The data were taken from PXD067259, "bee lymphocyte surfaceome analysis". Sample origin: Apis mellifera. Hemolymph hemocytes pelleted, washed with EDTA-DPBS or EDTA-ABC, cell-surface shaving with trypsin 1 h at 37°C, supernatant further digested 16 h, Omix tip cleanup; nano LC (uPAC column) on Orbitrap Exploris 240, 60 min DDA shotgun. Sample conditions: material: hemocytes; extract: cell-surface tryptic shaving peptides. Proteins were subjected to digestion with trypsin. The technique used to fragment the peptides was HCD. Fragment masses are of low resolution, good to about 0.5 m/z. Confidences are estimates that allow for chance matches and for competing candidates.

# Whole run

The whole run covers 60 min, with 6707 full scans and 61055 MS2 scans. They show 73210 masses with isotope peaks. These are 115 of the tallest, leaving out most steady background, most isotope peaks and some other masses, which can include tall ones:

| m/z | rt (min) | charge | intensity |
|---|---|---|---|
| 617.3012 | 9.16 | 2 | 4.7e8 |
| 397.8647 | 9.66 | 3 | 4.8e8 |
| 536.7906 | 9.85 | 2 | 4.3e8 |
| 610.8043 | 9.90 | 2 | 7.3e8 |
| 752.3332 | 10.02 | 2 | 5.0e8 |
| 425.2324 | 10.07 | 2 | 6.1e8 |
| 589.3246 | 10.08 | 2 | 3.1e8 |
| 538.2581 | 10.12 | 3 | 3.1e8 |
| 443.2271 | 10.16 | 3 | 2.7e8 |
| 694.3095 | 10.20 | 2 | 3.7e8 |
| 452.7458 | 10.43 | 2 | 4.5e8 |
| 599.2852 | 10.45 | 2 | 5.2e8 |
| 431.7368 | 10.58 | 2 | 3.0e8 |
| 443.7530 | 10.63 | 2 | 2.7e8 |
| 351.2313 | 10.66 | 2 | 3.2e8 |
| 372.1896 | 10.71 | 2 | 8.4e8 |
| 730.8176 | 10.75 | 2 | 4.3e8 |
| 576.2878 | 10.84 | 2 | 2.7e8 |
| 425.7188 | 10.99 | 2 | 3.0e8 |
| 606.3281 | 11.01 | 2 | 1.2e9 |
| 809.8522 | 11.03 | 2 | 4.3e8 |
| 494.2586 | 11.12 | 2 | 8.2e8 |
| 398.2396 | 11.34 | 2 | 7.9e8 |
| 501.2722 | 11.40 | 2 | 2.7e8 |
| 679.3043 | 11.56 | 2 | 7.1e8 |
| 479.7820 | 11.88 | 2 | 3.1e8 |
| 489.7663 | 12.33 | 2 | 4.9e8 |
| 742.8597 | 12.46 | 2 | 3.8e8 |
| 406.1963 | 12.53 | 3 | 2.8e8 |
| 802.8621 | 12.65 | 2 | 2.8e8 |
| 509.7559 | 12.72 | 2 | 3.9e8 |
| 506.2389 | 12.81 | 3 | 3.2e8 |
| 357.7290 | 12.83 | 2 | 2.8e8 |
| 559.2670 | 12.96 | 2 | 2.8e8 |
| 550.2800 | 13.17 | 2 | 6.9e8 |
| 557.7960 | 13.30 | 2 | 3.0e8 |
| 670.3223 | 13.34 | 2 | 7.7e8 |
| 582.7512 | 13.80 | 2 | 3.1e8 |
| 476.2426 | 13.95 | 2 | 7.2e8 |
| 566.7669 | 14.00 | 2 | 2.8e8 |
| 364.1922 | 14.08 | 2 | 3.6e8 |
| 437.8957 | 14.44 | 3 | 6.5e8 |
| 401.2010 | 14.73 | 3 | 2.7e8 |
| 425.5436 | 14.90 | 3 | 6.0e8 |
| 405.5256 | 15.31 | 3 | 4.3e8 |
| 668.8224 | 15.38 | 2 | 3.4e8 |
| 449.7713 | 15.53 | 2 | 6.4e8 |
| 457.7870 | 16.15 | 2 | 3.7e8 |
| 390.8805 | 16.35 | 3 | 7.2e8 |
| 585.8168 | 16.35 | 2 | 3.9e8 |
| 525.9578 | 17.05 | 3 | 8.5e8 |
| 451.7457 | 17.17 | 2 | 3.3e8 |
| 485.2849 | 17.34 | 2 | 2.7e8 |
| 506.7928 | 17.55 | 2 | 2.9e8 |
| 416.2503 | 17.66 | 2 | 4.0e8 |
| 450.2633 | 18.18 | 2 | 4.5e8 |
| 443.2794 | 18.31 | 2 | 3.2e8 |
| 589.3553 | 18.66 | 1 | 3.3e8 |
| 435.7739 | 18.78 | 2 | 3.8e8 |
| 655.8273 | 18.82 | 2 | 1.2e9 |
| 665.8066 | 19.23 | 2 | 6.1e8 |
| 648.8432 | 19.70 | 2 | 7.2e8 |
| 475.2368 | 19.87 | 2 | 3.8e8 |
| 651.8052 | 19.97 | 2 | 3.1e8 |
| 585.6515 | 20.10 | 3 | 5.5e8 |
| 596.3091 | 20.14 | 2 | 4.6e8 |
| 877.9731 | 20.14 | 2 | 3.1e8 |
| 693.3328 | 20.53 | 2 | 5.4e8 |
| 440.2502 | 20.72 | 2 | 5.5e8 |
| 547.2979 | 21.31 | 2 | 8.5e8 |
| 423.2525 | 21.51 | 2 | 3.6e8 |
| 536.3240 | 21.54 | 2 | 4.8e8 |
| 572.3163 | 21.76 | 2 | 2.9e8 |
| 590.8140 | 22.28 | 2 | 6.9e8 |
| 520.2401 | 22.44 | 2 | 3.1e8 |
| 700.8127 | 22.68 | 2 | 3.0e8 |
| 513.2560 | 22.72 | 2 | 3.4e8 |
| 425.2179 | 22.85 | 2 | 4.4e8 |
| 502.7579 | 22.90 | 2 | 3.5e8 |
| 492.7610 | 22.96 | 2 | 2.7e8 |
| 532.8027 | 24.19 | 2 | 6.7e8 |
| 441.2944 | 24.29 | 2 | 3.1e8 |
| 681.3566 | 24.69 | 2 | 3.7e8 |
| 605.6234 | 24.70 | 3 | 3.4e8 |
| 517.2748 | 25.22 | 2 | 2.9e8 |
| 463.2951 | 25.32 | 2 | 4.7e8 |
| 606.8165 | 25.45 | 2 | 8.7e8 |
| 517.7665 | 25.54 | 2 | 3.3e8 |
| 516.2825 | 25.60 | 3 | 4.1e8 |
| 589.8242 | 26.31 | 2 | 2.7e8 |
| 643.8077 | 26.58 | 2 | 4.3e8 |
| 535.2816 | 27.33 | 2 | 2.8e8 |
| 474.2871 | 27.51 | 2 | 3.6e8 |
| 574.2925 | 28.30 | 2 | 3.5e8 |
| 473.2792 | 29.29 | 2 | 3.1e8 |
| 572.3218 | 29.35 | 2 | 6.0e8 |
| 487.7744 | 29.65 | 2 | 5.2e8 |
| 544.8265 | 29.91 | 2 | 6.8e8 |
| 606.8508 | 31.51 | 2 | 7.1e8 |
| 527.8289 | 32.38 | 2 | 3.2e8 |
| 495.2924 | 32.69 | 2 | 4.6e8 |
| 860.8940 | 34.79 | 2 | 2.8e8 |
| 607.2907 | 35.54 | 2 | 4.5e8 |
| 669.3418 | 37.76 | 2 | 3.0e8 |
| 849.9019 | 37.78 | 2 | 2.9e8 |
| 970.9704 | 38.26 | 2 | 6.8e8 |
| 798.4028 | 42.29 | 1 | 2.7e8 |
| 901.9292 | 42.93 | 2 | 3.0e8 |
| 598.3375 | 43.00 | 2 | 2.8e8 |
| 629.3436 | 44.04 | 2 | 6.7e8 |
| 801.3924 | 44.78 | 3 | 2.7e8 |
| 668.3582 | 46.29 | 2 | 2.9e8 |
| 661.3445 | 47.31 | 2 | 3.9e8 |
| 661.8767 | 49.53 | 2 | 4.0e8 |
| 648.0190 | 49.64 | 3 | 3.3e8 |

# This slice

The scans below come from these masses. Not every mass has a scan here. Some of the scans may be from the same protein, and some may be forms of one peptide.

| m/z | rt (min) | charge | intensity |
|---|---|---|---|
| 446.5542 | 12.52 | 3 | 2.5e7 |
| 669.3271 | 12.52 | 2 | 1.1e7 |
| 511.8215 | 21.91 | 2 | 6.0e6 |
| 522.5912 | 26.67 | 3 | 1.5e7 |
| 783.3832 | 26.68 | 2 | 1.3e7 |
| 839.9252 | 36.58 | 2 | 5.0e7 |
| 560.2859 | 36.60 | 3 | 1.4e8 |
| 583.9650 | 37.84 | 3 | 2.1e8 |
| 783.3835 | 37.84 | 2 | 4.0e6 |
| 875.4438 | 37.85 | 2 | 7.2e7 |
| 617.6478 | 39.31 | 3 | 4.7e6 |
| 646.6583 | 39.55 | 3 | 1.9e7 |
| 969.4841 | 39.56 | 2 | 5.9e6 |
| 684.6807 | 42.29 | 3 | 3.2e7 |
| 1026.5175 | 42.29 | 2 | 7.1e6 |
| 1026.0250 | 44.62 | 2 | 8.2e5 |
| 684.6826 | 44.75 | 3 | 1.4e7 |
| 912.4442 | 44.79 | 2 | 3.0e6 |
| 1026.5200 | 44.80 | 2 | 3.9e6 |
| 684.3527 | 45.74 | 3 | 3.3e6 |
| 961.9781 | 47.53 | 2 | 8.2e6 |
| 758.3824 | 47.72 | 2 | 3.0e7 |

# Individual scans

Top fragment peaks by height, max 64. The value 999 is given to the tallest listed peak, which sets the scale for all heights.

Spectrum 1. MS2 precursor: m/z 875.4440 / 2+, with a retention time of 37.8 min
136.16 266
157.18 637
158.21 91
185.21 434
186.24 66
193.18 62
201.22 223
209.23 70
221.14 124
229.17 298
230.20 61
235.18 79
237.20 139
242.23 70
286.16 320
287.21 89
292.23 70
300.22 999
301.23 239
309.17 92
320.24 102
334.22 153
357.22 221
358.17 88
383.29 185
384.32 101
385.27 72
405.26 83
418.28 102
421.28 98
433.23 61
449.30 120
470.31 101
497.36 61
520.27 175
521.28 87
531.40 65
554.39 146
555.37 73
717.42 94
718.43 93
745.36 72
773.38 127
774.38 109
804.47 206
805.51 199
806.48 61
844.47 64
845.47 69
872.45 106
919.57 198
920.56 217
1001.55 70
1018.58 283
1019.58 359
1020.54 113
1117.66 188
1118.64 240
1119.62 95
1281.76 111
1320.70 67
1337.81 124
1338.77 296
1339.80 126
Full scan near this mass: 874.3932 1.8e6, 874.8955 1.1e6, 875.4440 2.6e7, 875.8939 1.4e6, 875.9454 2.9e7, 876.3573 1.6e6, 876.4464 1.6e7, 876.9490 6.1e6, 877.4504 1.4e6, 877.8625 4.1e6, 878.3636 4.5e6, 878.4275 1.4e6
Ranking:
1. AIDLGYVVDSYGNHVK (prob. 99%)
From: Hexamerin 70b (Hex70b, Q6J4Q1)
Assignments:
imm(Y): 136.16
a2: 157.18
b2: 185.21
y2-NH3: 229.17
b3: 300.22
y3: 383.29
b5: 470.31
y4: 497.36
y5: 554.39
y5 13C: 555.37
y6: 717.42
y7: 804.47
y8: 919.57
y9-NH3: 1001.55
y9: 1018.58
y10: 1117.66
y12-NH3: 1320.70
y12: 1337.81

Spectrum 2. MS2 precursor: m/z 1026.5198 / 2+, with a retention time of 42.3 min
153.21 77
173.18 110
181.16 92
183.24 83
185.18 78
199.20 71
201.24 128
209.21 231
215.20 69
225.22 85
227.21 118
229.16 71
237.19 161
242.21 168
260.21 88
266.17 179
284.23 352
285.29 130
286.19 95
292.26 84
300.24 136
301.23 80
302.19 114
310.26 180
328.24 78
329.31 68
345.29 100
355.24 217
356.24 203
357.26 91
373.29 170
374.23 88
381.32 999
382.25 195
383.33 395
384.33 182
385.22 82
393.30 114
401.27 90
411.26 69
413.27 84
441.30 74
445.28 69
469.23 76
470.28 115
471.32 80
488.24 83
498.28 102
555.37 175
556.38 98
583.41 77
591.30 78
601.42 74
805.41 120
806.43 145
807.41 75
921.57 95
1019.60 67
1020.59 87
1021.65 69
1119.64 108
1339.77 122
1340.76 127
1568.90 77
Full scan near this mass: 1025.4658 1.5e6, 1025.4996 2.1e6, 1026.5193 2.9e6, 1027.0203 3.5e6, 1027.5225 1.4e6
Ranking: unidentified

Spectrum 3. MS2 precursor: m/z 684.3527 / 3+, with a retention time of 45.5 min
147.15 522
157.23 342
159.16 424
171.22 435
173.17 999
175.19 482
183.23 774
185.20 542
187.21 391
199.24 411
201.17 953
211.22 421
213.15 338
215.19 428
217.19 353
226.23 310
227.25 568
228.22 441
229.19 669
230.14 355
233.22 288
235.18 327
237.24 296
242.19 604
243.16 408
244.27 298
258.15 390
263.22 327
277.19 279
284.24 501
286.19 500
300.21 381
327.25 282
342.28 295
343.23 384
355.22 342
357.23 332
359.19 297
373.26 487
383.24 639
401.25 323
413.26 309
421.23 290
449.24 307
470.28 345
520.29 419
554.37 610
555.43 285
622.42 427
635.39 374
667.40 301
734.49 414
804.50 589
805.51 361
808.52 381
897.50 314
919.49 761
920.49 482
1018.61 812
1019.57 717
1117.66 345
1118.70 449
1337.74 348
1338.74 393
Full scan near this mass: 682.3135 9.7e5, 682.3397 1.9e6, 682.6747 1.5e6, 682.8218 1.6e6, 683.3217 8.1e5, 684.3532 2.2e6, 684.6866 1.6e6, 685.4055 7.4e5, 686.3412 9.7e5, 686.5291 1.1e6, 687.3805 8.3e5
Compared with scan 1, this peptide measures about 301.16 Da heavier. Recurring here: scan 1's y3, y5, y7, y8, y9, y10 and y12.
Ranking:
1. ISTAIDLGYVVDSYGNHVK (prob. 99%)
From: Hexamerin 70b (Hex70b, Q6J4Q1)
Assignments:
y1: 147.15
a2: 173.17
b2: 201.17
b3-H2O: 284.24
b4-H2O: 355.22
y6^2+: 359.19
b4: 373.26
y3: 383.24
y5: 554.37
y5 13C: 555.43
y7: 804.50
y7 13C: 805.51
y8: 919.49
y8 13C: 920.49
y9: 1018.61
y10: 1117.66
y12: 1337.74

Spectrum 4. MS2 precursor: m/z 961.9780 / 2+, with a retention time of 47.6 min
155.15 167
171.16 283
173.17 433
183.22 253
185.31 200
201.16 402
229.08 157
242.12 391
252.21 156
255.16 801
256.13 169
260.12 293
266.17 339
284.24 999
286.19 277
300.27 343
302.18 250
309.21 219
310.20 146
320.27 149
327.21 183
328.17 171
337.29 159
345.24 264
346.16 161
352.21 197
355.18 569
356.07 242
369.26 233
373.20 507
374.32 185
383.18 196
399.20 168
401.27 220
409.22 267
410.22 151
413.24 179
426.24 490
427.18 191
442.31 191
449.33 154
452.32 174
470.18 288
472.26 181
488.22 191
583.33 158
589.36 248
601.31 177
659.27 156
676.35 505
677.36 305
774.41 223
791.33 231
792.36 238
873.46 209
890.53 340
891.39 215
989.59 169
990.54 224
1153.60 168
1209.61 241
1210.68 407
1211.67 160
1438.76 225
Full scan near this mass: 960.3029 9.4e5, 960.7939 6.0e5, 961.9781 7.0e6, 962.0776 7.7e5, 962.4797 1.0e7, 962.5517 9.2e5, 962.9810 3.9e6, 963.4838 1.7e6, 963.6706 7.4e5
Relative to scan 3, the neutral mass is about 128.09 Da lighter. The peaks in common include that scan's b2 and b4. Moved by the same mass: scan 3's y3 to 255.16 (y2 here), y5 to 426.24 (y4 here), y7 to 676.35 (y6 here), y8 to 791.33 (y7 here), y9 to 890.53 (y8 here).
Ranking:
1. ISTAIDLGYVVDSYGNHV (prob. 99%)
From: Hexamerin 70b (Hex70b, Q6J4Q1)
Assignments:
a2: 173.17
b2-H2O: 183.22
b2: 201.16
y2: 255.16
b3-H2O: 284.24
b3: 302.18
a4: 345.24
y3-NH3: 352.21
b4-H2O: 355.18
y3: 369.26
b4: 373.20
b4 13C: 374.32
y4-NH3: 409.22
y4: 426.24
y4 13C: 427.18
b6-H2O: 583.33
y5: 589.36
b6: 601.31
y6-NH3: 659.27
y6: 676.35
y7-NH3: 774.41
y7: 791.33
y8-NH3: 873.46
y8: 890.53
y8 13C: 891.39
y9: 989.59
y11: 1209.61

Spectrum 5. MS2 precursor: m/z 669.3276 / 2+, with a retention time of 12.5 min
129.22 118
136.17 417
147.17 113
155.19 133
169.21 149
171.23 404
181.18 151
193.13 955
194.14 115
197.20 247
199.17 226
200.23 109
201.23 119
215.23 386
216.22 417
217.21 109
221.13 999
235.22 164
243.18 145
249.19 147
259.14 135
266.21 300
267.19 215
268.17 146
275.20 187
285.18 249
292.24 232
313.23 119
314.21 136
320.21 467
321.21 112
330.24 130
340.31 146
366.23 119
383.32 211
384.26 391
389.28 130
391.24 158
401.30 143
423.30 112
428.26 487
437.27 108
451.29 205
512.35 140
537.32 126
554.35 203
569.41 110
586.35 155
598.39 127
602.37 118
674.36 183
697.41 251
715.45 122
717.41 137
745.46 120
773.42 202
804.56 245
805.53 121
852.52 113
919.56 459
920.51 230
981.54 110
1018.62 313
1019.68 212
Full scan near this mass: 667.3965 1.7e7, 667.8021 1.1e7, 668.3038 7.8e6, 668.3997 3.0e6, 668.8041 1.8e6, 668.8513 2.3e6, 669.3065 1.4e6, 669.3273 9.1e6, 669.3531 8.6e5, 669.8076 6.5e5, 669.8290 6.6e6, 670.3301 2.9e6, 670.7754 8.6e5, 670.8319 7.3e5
Against scan 1, the neutral mass is about 412.23 Da lighter. Shared peaks include that scan's y3, y5, y6, y7, y8 and y9.
Ranking:
1. GYVVDSYGNHVK (prob. 99%)
From: Hexamerin 70b (Hex70b, Q6J4Q1)
Assignments:
y1-H2O: 129.22
imm(Y): 136.17
y1: 147.17
a2: 193.13
b2: 221.13
a3: 292.24
b3: 320.21
y3: 383.32
a4: 391.24
b4-H2O: 401.30
y5-NH3: 537.32
y5: 554.35
y6: 717.41
y7: 804.56
y7 13C: 805.53
y8: 919.56
y8 13C: 920.51
y9: 1018.62
y9 13C: 1019.68

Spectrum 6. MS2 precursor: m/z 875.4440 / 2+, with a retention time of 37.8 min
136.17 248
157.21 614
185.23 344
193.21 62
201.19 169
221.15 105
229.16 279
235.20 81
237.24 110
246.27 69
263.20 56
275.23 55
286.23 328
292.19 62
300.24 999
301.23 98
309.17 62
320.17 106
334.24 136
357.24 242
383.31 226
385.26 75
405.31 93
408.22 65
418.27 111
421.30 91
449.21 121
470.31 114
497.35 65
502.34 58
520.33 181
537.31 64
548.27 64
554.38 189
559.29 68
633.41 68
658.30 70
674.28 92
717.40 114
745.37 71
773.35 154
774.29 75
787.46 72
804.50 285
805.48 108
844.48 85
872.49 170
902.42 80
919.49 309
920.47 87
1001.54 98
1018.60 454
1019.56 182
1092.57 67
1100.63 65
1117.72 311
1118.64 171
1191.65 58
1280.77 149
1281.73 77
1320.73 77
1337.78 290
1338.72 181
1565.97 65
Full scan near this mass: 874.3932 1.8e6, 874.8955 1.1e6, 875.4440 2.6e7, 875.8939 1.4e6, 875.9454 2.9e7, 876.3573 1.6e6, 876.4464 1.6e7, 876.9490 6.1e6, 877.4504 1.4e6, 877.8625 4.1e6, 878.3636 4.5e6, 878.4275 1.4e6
Same precursor as scan 1 and at about the same time. Recurring here: scan 1's y4, y5, y6, y7, y8, y9, y10 and y12.
Ranking:
1. AIDLGYVVDSYGNHVK (prob. 99%)
From: Hexamerin 70b (Hex70b, Q6J4Q1)
Assignments:
imm(Y): 136.17
a2: 157.21
b2: 185.23
y2-NH3: 229.16
y2: 246.27
b3: 300.24
y3: 383.31
a4: 385.26
b5: 470.31
y4: 497.35
y5-NH3: 537.31
y5: 554.38
y10^2+: 559.29
b6: 633.41
y6: 717.40
y7-NH3: 787.46
y7: 804.50
y7 13C: 805.48
y8-NH3: 902.42
y8: 919.49
y8 13C: 920.47
y9-NH3: 1001.54
y9: 1018.60
y9 13C: 1019.56
y10-NH3: 1100.63
y10: 1117.72
y10 13C: 1118.64
y11: 1280.77
y11 13C: 1281.73
y12-NH3: 1320.73
y12: 1337.78
y12 13C: 1338.72
y14: 1565.97

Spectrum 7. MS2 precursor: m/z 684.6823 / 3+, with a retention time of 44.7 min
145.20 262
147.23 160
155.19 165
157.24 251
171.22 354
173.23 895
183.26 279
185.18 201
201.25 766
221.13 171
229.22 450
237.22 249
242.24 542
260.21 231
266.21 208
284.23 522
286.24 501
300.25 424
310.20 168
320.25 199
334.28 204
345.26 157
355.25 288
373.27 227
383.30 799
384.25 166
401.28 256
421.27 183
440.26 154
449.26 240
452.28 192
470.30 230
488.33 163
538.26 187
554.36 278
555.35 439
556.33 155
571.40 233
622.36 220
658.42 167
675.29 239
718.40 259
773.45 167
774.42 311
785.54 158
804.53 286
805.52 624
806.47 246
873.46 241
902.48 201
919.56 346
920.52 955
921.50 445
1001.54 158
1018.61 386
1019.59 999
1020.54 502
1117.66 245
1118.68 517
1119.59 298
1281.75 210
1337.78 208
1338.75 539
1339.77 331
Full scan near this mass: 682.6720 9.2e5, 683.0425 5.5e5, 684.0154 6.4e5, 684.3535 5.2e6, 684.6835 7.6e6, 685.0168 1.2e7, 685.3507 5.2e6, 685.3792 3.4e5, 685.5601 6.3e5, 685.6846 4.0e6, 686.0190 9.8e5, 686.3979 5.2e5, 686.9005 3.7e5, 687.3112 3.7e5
Against scan 3, the neutral mass is about 0.99 Da heavier. The peaks in common include scan 3's b2, b4, y1 and y3.
Ranking:
1. ISTAIDLGYVVDSYGN(+0.98)HVK (prob. 90%)
From: Hexamerin 70b (Hex70b, Q6J4Q1)
Assignments:
y1: 147.23
a2: 173.23
b2-H2O: 183.26
b2: 201.25
y2-NH3: 229.22
b3-H2O: 284.23
b4-H2O: 355.25
b4: 373.27
y3: 383.30
y3 13C: 384.25
y5: 555.35
y5 13C: 556.33
y6: 718.40
y7: 805.52
y7 13C: 806.47
y8-H2O: 902.48
y8: 920.52
y8 13C: 921.50
y9-H2O: 1001.54
y9: 1019.59
y9 13C: 1020.54
y10: 1118.68
y10 13C: 1119.59
y11: 1281.75
y12: 1338.75
y12 13C: 1339.77

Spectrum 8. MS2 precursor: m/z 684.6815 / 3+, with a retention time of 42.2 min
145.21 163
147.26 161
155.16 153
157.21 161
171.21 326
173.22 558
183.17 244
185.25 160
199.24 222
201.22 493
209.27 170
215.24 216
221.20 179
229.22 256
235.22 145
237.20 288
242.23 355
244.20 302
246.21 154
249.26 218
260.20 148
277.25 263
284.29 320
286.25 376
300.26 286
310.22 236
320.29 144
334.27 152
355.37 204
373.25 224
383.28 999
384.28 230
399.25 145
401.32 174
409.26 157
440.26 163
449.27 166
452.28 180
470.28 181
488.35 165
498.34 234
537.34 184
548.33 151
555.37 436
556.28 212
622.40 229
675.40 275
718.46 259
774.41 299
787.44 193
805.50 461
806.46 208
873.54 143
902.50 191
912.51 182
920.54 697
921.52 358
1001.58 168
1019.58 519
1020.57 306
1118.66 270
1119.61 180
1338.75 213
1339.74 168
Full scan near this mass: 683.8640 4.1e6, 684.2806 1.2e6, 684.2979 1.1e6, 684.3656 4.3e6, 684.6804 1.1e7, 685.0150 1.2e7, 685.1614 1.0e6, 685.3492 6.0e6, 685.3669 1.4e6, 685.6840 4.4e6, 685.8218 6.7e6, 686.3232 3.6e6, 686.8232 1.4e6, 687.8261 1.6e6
Same precursor as scan 7, but 2 min earlier. Shared peaks include that scan's y3, y5, y6, y7, y8, y9, y10 and y12.
Ranking:
1. ISTAIDLGYVVDSYGN(+0.98)HVK (prob. 98%)
From: Hexamerin 70b (Hex70b, Q6J4Q1)
Assignments:
y1: 147.26
a2: 173.22
b2-H2O: 183.17
b2: 201.22
y2-NH3: 229.22
y2: 246.21
b3-H2O: 284.29
b4-H2O: 355.37
b4: 373.25
y3: 383.28
y3 13C: 384.28
y4: 498.34
y5-H2O: 537.34
y5: 555.37
y5 13C: 556.28
y6: 718.46
y7-H2O: 787.44
y7: 805.50
y7 13C: 806.46
y8-H2O: 902.50
y8: 920.54
y8 13C: 921.52
y9-H2O: 1001.58
y9: 1019.58
y9 13C: 1020.57
y10: 1118.66
y10 13C: 1119.61
y12: 1338.75
y12 13C: 1339.74

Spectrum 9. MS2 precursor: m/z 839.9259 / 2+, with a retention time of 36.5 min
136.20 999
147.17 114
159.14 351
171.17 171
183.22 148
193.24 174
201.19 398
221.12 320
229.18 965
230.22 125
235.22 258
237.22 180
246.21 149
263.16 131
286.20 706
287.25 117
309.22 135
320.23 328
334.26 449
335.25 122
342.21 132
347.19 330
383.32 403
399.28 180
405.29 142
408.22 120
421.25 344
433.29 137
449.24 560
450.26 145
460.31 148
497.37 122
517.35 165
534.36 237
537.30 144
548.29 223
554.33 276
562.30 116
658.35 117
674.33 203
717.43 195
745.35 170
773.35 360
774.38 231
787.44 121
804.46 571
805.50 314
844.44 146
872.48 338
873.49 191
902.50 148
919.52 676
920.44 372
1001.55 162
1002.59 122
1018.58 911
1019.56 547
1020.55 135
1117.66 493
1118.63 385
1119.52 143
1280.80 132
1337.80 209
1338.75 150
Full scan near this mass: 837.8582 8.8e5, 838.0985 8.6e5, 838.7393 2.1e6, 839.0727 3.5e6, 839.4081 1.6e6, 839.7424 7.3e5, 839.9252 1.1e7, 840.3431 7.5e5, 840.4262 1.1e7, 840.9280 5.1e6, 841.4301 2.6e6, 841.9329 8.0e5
Against scan 1, the neutral mass is about 71.04 Da lighter. The peaks in common include scan 1's y4, y5, y6, y7, y8, y9, y10 and y12. Shifted by that mass: scan 1's b3 to 229.18 (b2 here), b5 to 399.28 (b4 here).
Ranking:
1. IDLGYVVDSYGNHVK (prob. 99%)
From: Hexamerin 70b (Hex70b, Q6J4Q1)
Assignments:
imm(Y): 136.20
y1: 147.17
a2: 201.19
b2: 229.18
y2: 246.21
b3: 342.21
y3: 383.32
b4: 399.28
y8^2+: 460.31
y4: 497.37
a5: 534.36
y5-NH3: 537.30
y5: 554.33
b5: 562.30
y6: 717.43
y7-NH3: 787.44
y7: 804.46
y7 13C: 805.50
y8-NH3: 902.50
y8: 919.52
y8 13C: 920.44
y9-NH3: 1001.55
y9-NH3 13C: 1002.59
y9: 1018.58
y9 13C: 1019.56
y10: 1117.66
y10 13C: 1118.63
y11: 1280.80
y12: 1337.80
y12 13C: 1338.75

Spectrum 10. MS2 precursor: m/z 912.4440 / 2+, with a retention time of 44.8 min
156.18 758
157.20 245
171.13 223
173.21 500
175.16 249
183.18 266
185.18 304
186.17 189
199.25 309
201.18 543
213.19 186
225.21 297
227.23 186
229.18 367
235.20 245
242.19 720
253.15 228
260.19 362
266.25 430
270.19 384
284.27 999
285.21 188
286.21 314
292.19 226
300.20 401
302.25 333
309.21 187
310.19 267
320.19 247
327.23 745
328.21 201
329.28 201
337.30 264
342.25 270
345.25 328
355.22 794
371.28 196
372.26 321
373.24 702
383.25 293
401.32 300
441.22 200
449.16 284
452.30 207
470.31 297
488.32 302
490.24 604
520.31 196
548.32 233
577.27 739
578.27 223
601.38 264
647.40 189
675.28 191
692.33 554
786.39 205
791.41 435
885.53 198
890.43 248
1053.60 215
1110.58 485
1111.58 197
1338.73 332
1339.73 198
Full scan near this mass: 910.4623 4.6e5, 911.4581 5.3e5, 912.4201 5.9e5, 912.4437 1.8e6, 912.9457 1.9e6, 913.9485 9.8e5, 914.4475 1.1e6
Compared with scan 4, the neutral mass is about 99.07 Da lighter. The peaks in common include scan 4's b2, b3, b4 and b6. Shifted by that mass: that scan's y2 to 156.18 (y1 here), y3 to 270.19 (y2 here), y4 to 327.23 (y3 here), y5 to 490.24 (y4 here), y6 to 577.27 (y5 here).
Ranking:
1. ISTAIDLGYVVDSYGNH (prob. 99%)
From: Hexamerin 70b (Hex70b, Q6J4Q1)
Assignments:
y1: 156.18
a2: 173.21
b2-H2O: 183.18
b2: 201.18
y2-NH3: 253.15
y2: 270.19
b3-H2O: 284.27
b3: 302.25
y3-H2O: 309.21
y3-NH3: 310.19
y3: 327.23
a4: 345.25
b4-H2O: 355.22
b4: 373.24
y4: 490.24
y5: 577.27
y5 13C: 578.27
b6: 601.38
y6-NH3: 675.28
y6: 692.33
y7: 791.41
y8: 890.43
y9: 1053.60
y10: 1110.58
y10 13C: 1111.58
y12: 1338.73
y12 13C: 1339.73

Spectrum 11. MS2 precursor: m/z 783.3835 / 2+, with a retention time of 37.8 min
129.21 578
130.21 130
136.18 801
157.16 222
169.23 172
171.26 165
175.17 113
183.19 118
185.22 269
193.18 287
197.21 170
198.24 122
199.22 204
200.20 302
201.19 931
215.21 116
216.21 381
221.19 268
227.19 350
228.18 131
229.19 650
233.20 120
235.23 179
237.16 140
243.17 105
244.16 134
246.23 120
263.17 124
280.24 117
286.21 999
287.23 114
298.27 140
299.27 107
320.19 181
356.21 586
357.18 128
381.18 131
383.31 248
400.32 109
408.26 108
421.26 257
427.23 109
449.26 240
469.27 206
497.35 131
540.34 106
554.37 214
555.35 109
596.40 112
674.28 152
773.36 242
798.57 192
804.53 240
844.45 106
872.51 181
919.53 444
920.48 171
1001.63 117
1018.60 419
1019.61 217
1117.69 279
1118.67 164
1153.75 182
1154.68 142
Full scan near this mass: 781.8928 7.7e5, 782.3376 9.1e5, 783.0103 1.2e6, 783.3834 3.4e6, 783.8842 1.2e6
Relative to scan 9, this peptide measures about 113.08 Da lighter. Shared peaks include scan 9's y2, y3, y4, y5, y7, y8, y9 and y10. Shifted by that mass: that scan's b3 to 229.19 (b2 here), b4 to 286.21 (b3 here), b5 to 449.26 (b4 here).
Ranking:
1. DLGYVVDSYGNHVK (prob. 99%)
From: Hexamerin 70b (Hex70b, Q6J4Q1)
Assignments:
y1-H2O: 129.21
imm(Y): 136.18
a2: 201.19
b2: 229.19
y2: 246.23
b3: 286.21
y3: 383.31
a4: 421.26
b4: 449.26
y4: 497.35
y5: 554.37
y7: 804.53
y8: 919.53
y8 13C: 920.48
y9: 1018.60
y9 13C: 1019.61
y10: 1117.69
y10 13C: 1118.67

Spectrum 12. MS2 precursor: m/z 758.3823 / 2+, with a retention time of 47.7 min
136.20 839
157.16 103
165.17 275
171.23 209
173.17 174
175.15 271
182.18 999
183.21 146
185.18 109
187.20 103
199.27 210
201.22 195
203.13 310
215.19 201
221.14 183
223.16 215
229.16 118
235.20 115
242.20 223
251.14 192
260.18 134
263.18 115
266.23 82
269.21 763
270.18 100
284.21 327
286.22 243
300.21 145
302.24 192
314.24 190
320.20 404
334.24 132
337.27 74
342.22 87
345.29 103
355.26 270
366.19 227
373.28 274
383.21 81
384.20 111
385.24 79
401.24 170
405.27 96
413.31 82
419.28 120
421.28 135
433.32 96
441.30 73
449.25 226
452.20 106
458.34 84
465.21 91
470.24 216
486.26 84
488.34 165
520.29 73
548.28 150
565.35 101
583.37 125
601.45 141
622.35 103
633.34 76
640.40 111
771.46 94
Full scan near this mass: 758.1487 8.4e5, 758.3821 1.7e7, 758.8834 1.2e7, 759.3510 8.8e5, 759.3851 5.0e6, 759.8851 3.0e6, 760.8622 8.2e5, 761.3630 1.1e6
Compared with scan 10, the neutral mass is about 308.12 Da lighter. The peaks in common include scan 10's b2, b3, b4 and b6. Shifted by that mass: that scan's y4 to 182.18 (y1 here), y5 to 269.21 (y2 here), y6 to 384.20 (y3 here).
Ranking:
1. ISTAIDLGYVVDSY (prob. 99%)
From: Hexamerin 70b (Hex70b, Q6J4Q1)
Assignments:
imm(Y): 136.20
a2: 173.17
y1: 182.18
b2: 201.22
y2-H2O: 251.14
y2: 269.21
b3-H2O: 284.21
b3: 302.24
a4: 345.29
b4-H2O: 355.26
y3-H2O: 366.19
b4: 373.28
y3: 384.20
a5: 458.34
b5: 486.26
b6-H2O: 583.37
b6: 601.45
b8: 771.46

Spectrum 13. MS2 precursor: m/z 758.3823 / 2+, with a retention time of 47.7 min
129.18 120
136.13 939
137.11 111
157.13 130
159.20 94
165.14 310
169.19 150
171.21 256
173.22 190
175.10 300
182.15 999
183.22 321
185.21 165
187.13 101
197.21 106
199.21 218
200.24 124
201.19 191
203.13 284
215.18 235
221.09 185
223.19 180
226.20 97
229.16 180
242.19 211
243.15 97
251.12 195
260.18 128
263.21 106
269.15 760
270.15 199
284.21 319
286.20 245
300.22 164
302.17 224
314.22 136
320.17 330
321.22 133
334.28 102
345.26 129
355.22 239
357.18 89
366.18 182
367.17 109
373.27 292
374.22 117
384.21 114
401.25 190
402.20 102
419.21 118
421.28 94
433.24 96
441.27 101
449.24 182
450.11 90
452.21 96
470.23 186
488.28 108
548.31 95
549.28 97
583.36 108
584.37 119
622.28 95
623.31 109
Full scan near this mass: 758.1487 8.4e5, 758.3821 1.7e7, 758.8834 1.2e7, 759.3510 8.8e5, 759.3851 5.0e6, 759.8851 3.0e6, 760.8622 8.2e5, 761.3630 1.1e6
The same precursor as scan 12 and at about the same time. The peaks in common include scan 12's b2, b3, b4, y1, y2 and y3.
Ranking:
1. ISTAIDLGYVVDSY (prob. 90%)
From: Hexamerin 70b (Hex70b, Q6J4Q1)
Assignments:
imm(Y): 136.13
a2: 173.22
y1: 182.15
b2: 201.19
y2-H2O: 251.12
y2: 269.15
b3-H2O: 284.21
b3: 302.17
a4: 345.26
b4-H2O: 355.22
y3-H2O: 366.18
b4: 373.27
y3: 384.21
b6-H2O: 583.36

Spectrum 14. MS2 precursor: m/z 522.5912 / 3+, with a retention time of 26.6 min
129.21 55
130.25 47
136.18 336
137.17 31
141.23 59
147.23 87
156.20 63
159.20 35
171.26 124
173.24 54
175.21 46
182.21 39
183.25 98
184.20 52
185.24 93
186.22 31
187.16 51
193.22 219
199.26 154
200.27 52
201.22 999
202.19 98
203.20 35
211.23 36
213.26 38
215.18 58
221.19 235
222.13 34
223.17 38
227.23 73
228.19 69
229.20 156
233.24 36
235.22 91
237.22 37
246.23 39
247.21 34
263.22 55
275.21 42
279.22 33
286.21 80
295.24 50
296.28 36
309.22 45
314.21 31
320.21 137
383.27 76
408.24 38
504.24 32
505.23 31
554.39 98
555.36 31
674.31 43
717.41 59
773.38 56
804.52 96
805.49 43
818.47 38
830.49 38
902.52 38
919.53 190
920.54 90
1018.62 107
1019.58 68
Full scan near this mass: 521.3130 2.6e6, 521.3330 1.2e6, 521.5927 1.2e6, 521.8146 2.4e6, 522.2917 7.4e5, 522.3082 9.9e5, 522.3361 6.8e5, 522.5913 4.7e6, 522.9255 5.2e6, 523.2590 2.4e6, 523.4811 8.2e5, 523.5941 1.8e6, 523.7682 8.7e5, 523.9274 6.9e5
The same neutral mass as scan 11, at another charge, but 11 min earlier. Recurring here: that scan's b2, b3, y2, y3, y5, y7, y8 and y9.
Ranking:
1. DLGYVVDSYGNHVK (prob. 99%)
From: Hexamerin 70b (Hex70b, Q6J4Q1)
Assignments:
y1-H2O: 129.21
imm(Y): 136.18
y1: 147.23
a2: 201.22
b2-H2O: 211.23
b2: 229.20
y2: 246.23
b3: 286.21
y3: 383.27
y5: 554.39
y5 13C: 555.36
y6: 717.41
y7: 804.52
y7 13C: 805.49
y8-NH3: 902.52
y8: 919.53
y8 13C: 920.54
y9: 1018.62
y9 13C: 1019.58

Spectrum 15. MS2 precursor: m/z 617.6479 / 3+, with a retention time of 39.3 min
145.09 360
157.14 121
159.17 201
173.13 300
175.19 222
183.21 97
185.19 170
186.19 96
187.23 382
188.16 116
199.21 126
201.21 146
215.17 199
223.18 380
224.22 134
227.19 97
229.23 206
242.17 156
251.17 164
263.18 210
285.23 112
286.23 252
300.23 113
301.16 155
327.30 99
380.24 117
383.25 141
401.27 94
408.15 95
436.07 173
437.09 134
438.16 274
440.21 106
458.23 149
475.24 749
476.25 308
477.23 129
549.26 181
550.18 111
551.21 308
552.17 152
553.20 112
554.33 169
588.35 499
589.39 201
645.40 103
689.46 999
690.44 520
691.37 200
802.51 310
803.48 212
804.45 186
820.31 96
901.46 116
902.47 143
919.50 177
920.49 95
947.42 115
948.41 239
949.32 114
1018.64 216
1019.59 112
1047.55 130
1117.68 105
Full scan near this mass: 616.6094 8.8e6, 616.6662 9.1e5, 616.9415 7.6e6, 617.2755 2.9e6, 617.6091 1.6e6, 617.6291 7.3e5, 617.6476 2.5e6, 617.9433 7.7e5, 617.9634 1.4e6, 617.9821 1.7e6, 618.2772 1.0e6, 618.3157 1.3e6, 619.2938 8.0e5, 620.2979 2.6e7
Against scan 1, the neutral mass is about 101.05 Da heavier. Shared peaks include that scan's y3, y5, y8, y9 and y10. Moved by the same mass: that scan's b2 to 286.23 (b3 here), b3 to 401.27 (b4 here).
Ranking:
1. TAIDLGYVVDSYGNHVK (prob. 99%)
From: Hexamerin 70b (Hex70b, Q6J4Q1)
Assignments:
a2: 145.09
b2: 173.13
y2-NH3: 229.23
b3: 286.23
y3: 383.25
b4: 401.27
y5: 554.33
y8: 919.50
y8 13C: 920.49
y9: 1018.64
y9 13C: 1019.59
b10: 1047.55
y10: 1117.68

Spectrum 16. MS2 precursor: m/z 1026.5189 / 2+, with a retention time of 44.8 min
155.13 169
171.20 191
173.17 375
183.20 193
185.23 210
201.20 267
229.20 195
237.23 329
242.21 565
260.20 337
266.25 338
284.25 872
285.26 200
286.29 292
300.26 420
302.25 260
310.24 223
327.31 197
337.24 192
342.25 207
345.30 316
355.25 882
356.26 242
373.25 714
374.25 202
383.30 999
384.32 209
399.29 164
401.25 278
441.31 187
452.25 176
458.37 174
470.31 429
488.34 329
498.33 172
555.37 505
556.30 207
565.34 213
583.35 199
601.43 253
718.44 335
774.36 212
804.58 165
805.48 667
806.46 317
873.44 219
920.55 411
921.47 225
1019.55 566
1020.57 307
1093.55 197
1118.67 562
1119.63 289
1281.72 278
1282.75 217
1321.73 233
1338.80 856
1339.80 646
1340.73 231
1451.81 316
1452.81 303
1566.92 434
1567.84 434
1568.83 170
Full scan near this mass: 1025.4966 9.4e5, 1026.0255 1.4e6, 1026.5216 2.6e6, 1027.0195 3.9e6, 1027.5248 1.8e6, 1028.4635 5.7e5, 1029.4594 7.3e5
The same neutral mass as scan 8, in a different charge state, but 3 min later. Recurring here: that scan's y4, y5, y6, y7, y8, y9, y10 and y12.
Ranking:
1. ISTAIDLGYVVDSYGN(+0.98)HVK (prob. 95%)
From: Hexamerin 70b (Hex70b, Q6J4Q1)
Assignments:
a2: 173.17
b2-H2O: 183.20
b2: 201.20
y2-NH3: 229.20
b3-H2O: 284.25
b3: 302.25
a4: 345.30
b4-H2O: 355.25
b4-H2O 13C: 356.26
b4: 373.25
b4 13C: 374.25
y3: 383.30
y3 13C: 384.32
a5: 458.37
y4: 498.33
y5: 555.37
y5 13C: 556.30
b6-H2O: 583.35
b6: 601.43
y6: 718.44
y7: 805.48
y7 13C: 806.46
y8: 920.55
y8 13C: 921.47
y9: 1019.55
y9 13C: 1020.57
y10: 1118.67
y10 13C: 1119.63
y11: 1281.72
y11 13C: 1282.75
y12-NH3: 1321.73
y12: 1338.80
y12 13C: 1339.80
y13: 1451.81
y13 13C: 1452.81
y14: 1566.92
y14 13C: 1567.84

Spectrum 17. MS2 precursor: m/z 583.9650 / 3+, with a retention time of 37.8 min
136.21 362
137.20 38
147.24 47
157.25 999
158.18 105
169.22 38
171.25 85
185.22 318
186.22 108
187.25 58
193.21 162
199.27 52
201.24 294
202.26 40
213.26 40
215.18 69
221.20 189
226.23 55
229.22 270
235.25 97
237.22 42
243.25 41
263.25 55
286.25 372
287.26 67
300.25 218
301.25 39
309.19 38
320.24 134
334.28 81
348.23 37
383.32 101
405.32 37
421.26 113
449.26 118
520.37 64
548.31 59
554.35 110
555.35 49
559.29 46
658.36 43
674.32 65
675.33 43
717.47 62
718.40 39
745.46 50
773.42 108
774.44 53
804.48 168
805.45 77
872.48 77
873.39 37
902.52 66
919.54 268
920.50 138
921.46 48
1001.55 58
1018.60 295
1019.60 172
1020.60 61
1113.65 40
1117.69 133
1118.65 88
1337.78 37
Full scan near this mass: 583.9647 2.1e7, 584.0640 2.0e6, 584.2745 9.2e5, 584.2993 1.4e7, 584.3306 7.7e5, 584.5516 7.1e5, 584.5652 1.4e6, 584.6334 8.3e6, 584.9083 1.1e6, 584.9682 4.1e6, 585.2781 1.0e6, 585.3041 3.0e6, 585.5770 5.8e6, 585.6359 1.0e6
The same neutral mass as scan 1, in a different charge state and at about the same time. The peaks in common include that scan's y3, y5, y6, y7, y8, y9, y10 and y12.
Ranking:
1. AIDLGYVVDSYGNHVK (prob. 99%)
From: Hexamerin 70b (Hex70b, Q6J4Q1)
Assignments:
imm(Y): 136.21
y1: 147.24
a2: 157.25
b2: 185.22
y2-NH3: 229.22
b3: 300.25
y3: 383.32
y5: 554.35
y5 13C: 555.35
y10^2+: 559.29
y6: 717.47
y7: 804.48
y7 13C: 805.45
y8-NH3: 902.52
y8: 919.54
y8 13C: 920.50
y9-NH3: 1001.55
y9: 1018.60
y9 13C: 1019.60
y10: 1117.69
y10 13C: 1118.65
y12: 1337.78

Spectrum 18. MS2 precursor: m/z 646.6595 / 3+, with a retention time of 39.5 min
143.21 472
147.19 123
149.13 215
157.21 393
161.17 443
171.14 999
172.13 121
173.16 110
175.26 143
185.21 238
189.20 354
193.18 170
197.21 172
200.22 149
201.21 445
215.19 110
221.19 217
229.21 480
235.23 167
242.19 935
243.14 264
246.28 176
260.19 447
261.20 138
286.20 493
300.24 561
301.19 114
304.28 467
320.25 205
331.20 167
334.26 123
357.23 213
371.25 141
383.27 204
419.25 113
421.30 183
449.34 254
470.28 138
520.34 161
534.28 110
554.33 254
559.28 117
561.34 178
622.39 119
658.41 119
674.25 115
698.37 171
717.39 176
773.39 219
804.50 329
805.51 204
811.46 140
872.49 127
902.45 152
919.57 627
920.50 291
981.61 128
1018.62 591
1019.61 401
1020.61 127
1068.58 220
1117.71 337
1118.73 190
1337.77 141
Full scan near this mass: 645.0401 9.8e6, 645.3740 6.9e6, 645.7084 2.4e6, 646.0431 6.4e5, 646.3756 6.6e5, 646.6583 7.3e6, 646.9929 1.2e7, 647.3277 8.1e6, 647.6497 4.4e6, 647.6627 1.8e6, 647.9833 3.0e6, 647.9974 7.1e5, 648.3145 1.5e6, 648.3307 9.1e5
Against scan 15, the neutral mass is about 87.03 Da heavier. Shared peaks include scan 15's y3, y5, y8, y9 and y10. Moved by the same mass: that scan's b2 to 260.19 (b3 here).
Ranking:
1. STAIDLGYVVDSYGNHVK (prob. 99%)
From: Hexamerin 70b (Hex70b, Q6J4Q1)
Assignments:
y1: 147.19
a2: 161.17
b2-H2O: 171.14
b2: 189.20
y2-NH3: 229.21
b3-H2O: 242.19
y2: 246.28
b3: 260.19
y3: 383.27
b5-H2O: 470.28
y5: 554.33
b7: 658.41
y6: 717.39
y7: 804.50
y7 13C: 805.51
y8-NH3 or b9-H2O: 902.45
y8: 919.57
y9: 1018.62
y10: 1117.71
y10 13C: 1118.73
y12: 1337.77

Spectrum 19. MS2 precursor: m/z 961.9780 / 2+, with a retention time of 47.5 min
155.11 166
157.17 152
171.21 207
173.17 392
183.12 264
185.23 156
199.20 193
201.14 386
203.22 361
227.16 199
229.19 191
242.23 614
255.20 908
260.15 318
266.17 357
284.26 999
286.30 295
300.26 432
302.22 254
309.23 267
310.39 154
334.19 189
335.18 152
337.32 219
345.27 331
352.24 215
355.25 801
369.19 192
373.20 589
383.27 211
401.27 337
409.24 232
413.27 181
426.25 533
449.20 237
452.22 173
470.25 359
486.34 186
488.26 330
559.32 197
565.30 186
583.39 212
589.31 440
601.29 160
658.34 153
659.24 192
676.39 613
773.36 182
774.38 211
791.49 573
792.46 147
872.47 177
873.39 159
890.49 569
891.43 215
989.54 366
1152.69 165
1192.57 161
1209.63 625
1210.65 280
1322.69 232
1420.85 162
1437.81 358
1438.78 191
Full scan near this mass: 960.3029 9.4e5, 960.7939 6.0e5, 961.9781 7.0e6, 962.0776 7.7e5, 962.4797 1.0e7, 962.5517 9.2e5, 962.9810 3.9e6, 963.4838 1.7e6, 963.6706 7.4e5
The same precursor as scan 4 and at about the same time. Shared peaks include scan 4's y3, y4, y5, y6, y7, y8, y9 and y11.
Ranking:
1. ISTAIDLGYVVDSYGNHV (prob. 99%)
From: Hexamerin 70b (Hex70b, Q6J4Q1)
Assignments:
a2: 173.17
b2-H2O: 183.12
b2: 201.14
y2: 255.20
b3-H2O: 284.26
b3: 302.22
a4: 345.27
y3-NH3: 352.24
b4-H2O: 355.25
y3: 369.19
b4: 373.20
y4-NH3: 409.24
y4: 426.25
b5: 486.34
b6-H2O: 583.39
y5: 589.31
b6: 601.29
y6-H2O: 658.34
y6: 676.39
y7-H2O: 773.36
y7-NH3: 774.38
y7: 791.49
y7 13C: 792.46
y8-H2O: 872.47
y8: 890.49
y8 13C: 891.43
y9: 989.54
y10: 1152.69
y11-NH3: 1192.57
y11: 1209.63
y11 13C: 1210.65
y12: 1322.69
y13: 1437.81
y13 13C: 1438.78

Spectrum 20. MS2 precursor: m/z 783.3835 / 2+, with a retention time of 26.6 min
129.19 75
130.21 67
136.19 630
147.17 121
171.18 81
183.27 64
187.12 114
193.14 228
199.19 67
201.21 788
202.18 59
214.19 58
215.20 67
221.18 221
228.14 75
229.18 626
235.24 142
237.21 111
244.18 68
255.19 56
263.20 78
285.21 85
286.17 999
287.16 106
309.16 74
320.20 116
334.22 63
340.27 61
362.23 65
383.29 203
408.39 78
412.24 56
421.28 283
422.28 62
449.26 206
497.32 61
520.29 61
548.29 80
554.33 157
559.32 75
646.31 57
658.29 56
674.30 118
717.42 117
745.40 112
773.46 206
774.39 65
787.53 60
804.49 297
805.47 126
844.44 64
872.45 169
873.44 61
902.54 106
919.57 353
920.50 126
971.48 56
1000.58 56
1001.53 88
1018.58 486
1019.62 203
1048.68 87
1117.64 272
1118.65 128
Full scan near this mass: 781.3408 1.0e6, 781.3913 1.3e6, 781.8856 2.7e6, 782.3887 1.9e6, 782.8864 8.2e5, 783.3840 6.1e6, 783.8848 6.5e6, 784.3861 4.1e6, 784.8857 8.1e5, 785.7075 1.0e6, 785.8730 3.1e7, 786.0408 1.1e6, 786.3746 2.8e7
Same precursor as scan 11, but 11 min earlier. The peaks in common include scan 11's b4, y3, y4, y5, y7, y8, y9 and y10.
Ranking:
1. DLGYVVDSYGNHVK (prob. 99%)
From: Hexamerin 70b (Hex70b, Q6J4Q1)
Assignments:
y1-H2O: 129.19
imm(Y): 136.19
y1: 147.17
a2: 201.21
y2-H2O: 228.14
b2: 229.18
b3: 286.17
y3: 383.29
a4: 421.28
b4: 449.26
y4: 497.32
a5: 520.29
b5: 548.29
y5: 554.33
y10^2+: 559.32
y6: 717.42
y7: 804.49
y7 13C: 805.47
y8-NH3: 902.54
y8: 919.57
y8 13C: 920.50
y9-H2O: 1000.58
y9-NH3: 1001.53
y9: 1018.58
y9 13C: 1019.62
y10: 1117.64
y10 13C: 1118.65

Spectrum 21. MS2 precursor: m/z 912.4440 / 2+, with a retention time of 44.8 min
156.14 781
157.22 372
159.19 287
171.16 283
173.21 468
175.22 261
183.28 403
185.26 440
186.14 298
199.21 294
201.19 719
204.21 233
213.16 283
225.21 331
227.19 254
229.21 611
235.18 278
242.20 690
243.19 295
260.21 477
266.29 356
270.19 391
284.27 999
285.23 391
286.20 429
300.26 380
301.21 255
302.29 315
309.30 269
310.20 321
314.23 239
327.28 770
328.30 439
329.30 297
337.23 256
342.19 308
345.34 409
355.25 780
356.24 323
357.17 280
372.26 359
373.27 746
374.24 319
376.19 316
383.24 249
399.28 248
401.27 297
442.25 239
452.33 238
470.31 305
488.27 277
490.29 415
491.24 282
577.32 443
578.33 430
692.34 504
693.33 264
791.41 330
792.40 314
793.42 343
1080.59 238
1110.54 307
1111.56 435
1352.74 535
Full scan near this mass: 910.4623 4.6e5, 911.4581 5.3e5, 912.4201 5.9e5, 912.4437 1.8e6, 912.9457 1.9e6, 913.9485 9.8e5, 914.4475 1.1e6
The same precursor as scan 10 and at about the same time. Recurring here: scan 10's y1, y2, y3, y4, y5, y6, y7 and y10.
Ranking:
1. ISTAIDLGYVVDSYGNH (prob. 99%)
From: Hexamerin 70b (Hex70b, Q6J4Q1)
Assignments:
y1: 156.14
a2: 173.21
b2: 201.19
y2: 270.19
b3-H2O: 284.27
b3: 302.29
y3: 327.28
b4-H2O: 355.25
b4: 373.27
y4: 490.29
y5: 577.32
y6: 692.34
y6 13C: 693.33
y7: 791.41
y10: 1110.54

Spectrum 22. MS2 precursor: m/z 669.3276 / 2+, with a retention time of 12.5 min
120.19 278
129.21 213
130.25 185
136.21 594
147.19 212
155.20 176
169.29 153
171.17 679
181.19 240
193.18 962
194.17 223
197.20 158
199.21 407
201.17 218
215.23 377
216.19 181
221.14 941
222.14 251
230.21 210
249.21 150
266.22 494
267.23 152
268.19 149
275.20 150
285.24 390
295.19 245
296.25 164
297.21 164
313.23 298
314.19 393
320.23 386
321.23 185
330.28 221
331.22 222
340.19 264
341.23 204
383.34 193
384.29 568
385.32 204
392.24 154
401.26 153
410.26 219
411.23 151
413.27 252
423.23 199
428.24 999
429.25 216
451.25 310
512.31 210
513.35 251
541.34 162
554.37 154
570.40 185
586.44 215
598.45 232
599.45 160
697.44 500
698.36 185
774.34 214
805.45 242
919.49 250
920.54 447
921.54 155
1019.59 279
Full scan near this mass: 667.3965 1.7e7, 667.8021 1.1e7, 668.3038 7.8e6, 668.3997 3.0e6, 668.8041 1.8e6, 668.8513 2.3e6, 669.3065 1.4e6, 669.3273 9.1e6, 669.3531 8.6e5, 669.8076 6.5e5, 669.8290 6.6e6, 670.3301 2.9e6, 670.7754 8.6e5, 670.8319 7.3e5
Same precursor as scan 5 and at about the same time. The peaks in common include scan 5's b2, b3, y1, y3, y5 and y8.
Ranking:
1. GYVVDSYGNHVK (prob. 98%)
From: Hexamerin 70b (Hex70b, Q6J4Q1)
Assignments:
y1-H2O: 129.21
imm(Y): 136.21
y1: 147.19
a2: 193.18
b2: 221.14
b3: 320.23
y3: 383.34
b4-H2O: 401.26
y5: 554.37
y8: 919.49

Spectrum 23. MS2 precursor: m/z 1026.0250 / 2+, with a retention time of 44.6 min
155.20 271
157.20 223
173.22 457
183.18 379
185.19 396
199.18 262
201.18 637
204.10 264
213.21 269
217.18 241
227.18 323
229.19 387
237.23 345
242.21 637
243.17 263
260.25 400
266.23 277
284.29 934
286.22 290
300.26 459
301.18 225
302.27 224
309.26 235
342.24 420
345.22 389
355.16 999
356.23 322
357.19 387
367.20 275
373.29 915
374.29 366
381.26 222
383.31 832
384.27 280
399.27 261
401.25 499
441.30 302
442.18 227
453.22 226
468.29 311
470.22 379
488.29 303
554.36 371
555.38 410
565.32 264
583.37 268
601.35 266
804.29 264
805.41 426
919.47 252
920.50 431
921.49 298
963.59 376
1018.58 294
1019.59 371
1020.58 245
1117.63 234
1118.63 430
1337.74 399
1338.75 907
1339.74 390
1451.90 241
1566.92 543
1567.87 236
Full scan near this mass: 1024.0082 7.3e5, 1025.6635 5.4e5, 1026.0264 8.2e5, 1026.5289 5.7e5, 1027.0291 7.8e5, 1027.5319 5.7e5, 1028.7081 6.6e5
The same neutral mass as scan 3, at another charge. Recurring here: scan 3's b4, y3, y5, y7, y8, y9, y10 and y12.
Ranking:
1. ISTAIDLGYVVDSYGNHVK (prob. 99%)
From: Hexamerin 70b (Hex70b, Q6J4Q1)
Assignments:
a2: 173.22
b2-H2O: 183.18
b2: 201.18
b3-H2O: 284.29
b4-H2O: 355.16
b4-H2O 13C: 356.23
b4: 373.29
y3: 383.31
y3 13C: 384.27
b5-H2O: 468.29
y5: 554.36
b6-H2O: 583.37
b6: 601.35
y7: 804.29
y8: 919.47
y9: 1018.58
y10: 1117.63
y12: 1337.74

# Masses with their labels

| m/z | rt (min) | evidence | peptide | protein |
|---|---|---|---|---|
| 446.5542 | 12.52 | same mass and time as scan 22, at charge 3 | GYVVDSYGNHVK | Hex70b |
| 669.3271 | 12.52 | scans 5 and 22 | GYVVDSYGNHVK | Hex70b |
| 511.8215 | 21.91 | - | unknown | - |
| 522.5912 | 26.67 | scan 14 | DLGYVVDSYGNHVK | Hex70b |
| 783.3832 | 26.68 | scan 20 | DLGYVVDSYGNHVK | Hex70b |
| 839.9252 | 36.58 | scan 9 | IDLGYVVDSYGNHVK | Hex70b |
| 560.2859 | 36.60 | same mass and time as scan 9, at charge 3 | IDLGYVVDSYGNHVK | Hex70b |
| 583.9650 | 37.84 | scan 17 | AIDLGYVVDSYGNHVK | Hex70b |
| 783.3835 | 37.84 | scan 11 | DLGYVVDSYGNHVK | Hex70b |
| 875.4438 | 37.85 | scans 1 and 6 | AIDLGYVVDSYGNHVK | Hex70b |
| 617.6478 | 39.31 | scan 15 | TAIDLGYVVDSYGNHVK | Hex70b |
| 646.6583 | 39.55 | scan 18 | STAIDLGYVVDSYGNHVK | Hex70b |
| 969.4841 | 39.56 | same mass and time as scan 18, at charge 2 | STAIDLGYVVDSYGNHVK | Hex70b |
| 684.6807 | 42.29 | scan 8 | ISTAIDLGYVVDSYGN(+0.98)HVK | Hex70b |
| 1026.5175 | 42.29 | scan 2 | unknown | - |
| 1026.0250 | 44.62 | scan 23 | ISTAIDLGYVVDSYGNHVK | Hex70b |
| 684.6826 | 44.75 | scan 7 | ISTAIDLGYVVDSYGN(+0.98)HVK | Hex70b |
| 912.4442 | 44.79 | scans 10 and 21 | ISTAIDLGYVVDSYGNH | Hex70b |
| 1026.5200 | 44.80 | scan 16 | ISTAIDLGYVVDSYGN(+0.98)HVK | Hex70b |
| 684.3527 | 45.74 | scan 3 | ISTAIDLGYVVDSYGNHVK | Hex70b |
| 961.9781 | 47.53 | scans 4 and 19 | ISTAIDLGYVVDSYGNHV | Hex70b |
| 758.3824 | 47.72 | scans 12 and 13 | ISTAIDLGYVVDSY | Hex70b |

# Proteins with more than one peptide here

- Scans 1, 3, 4, 5, 6, 7, 8, 9, 10, 11, 12, 13, 14, 15, 16, 17, 18, 19, 20, 21, 22 and 23: 10 peptides of Hexamerin 70b (Hex70b, Q6J4Q1). These scans cover residues 333-351 of its 683 residues.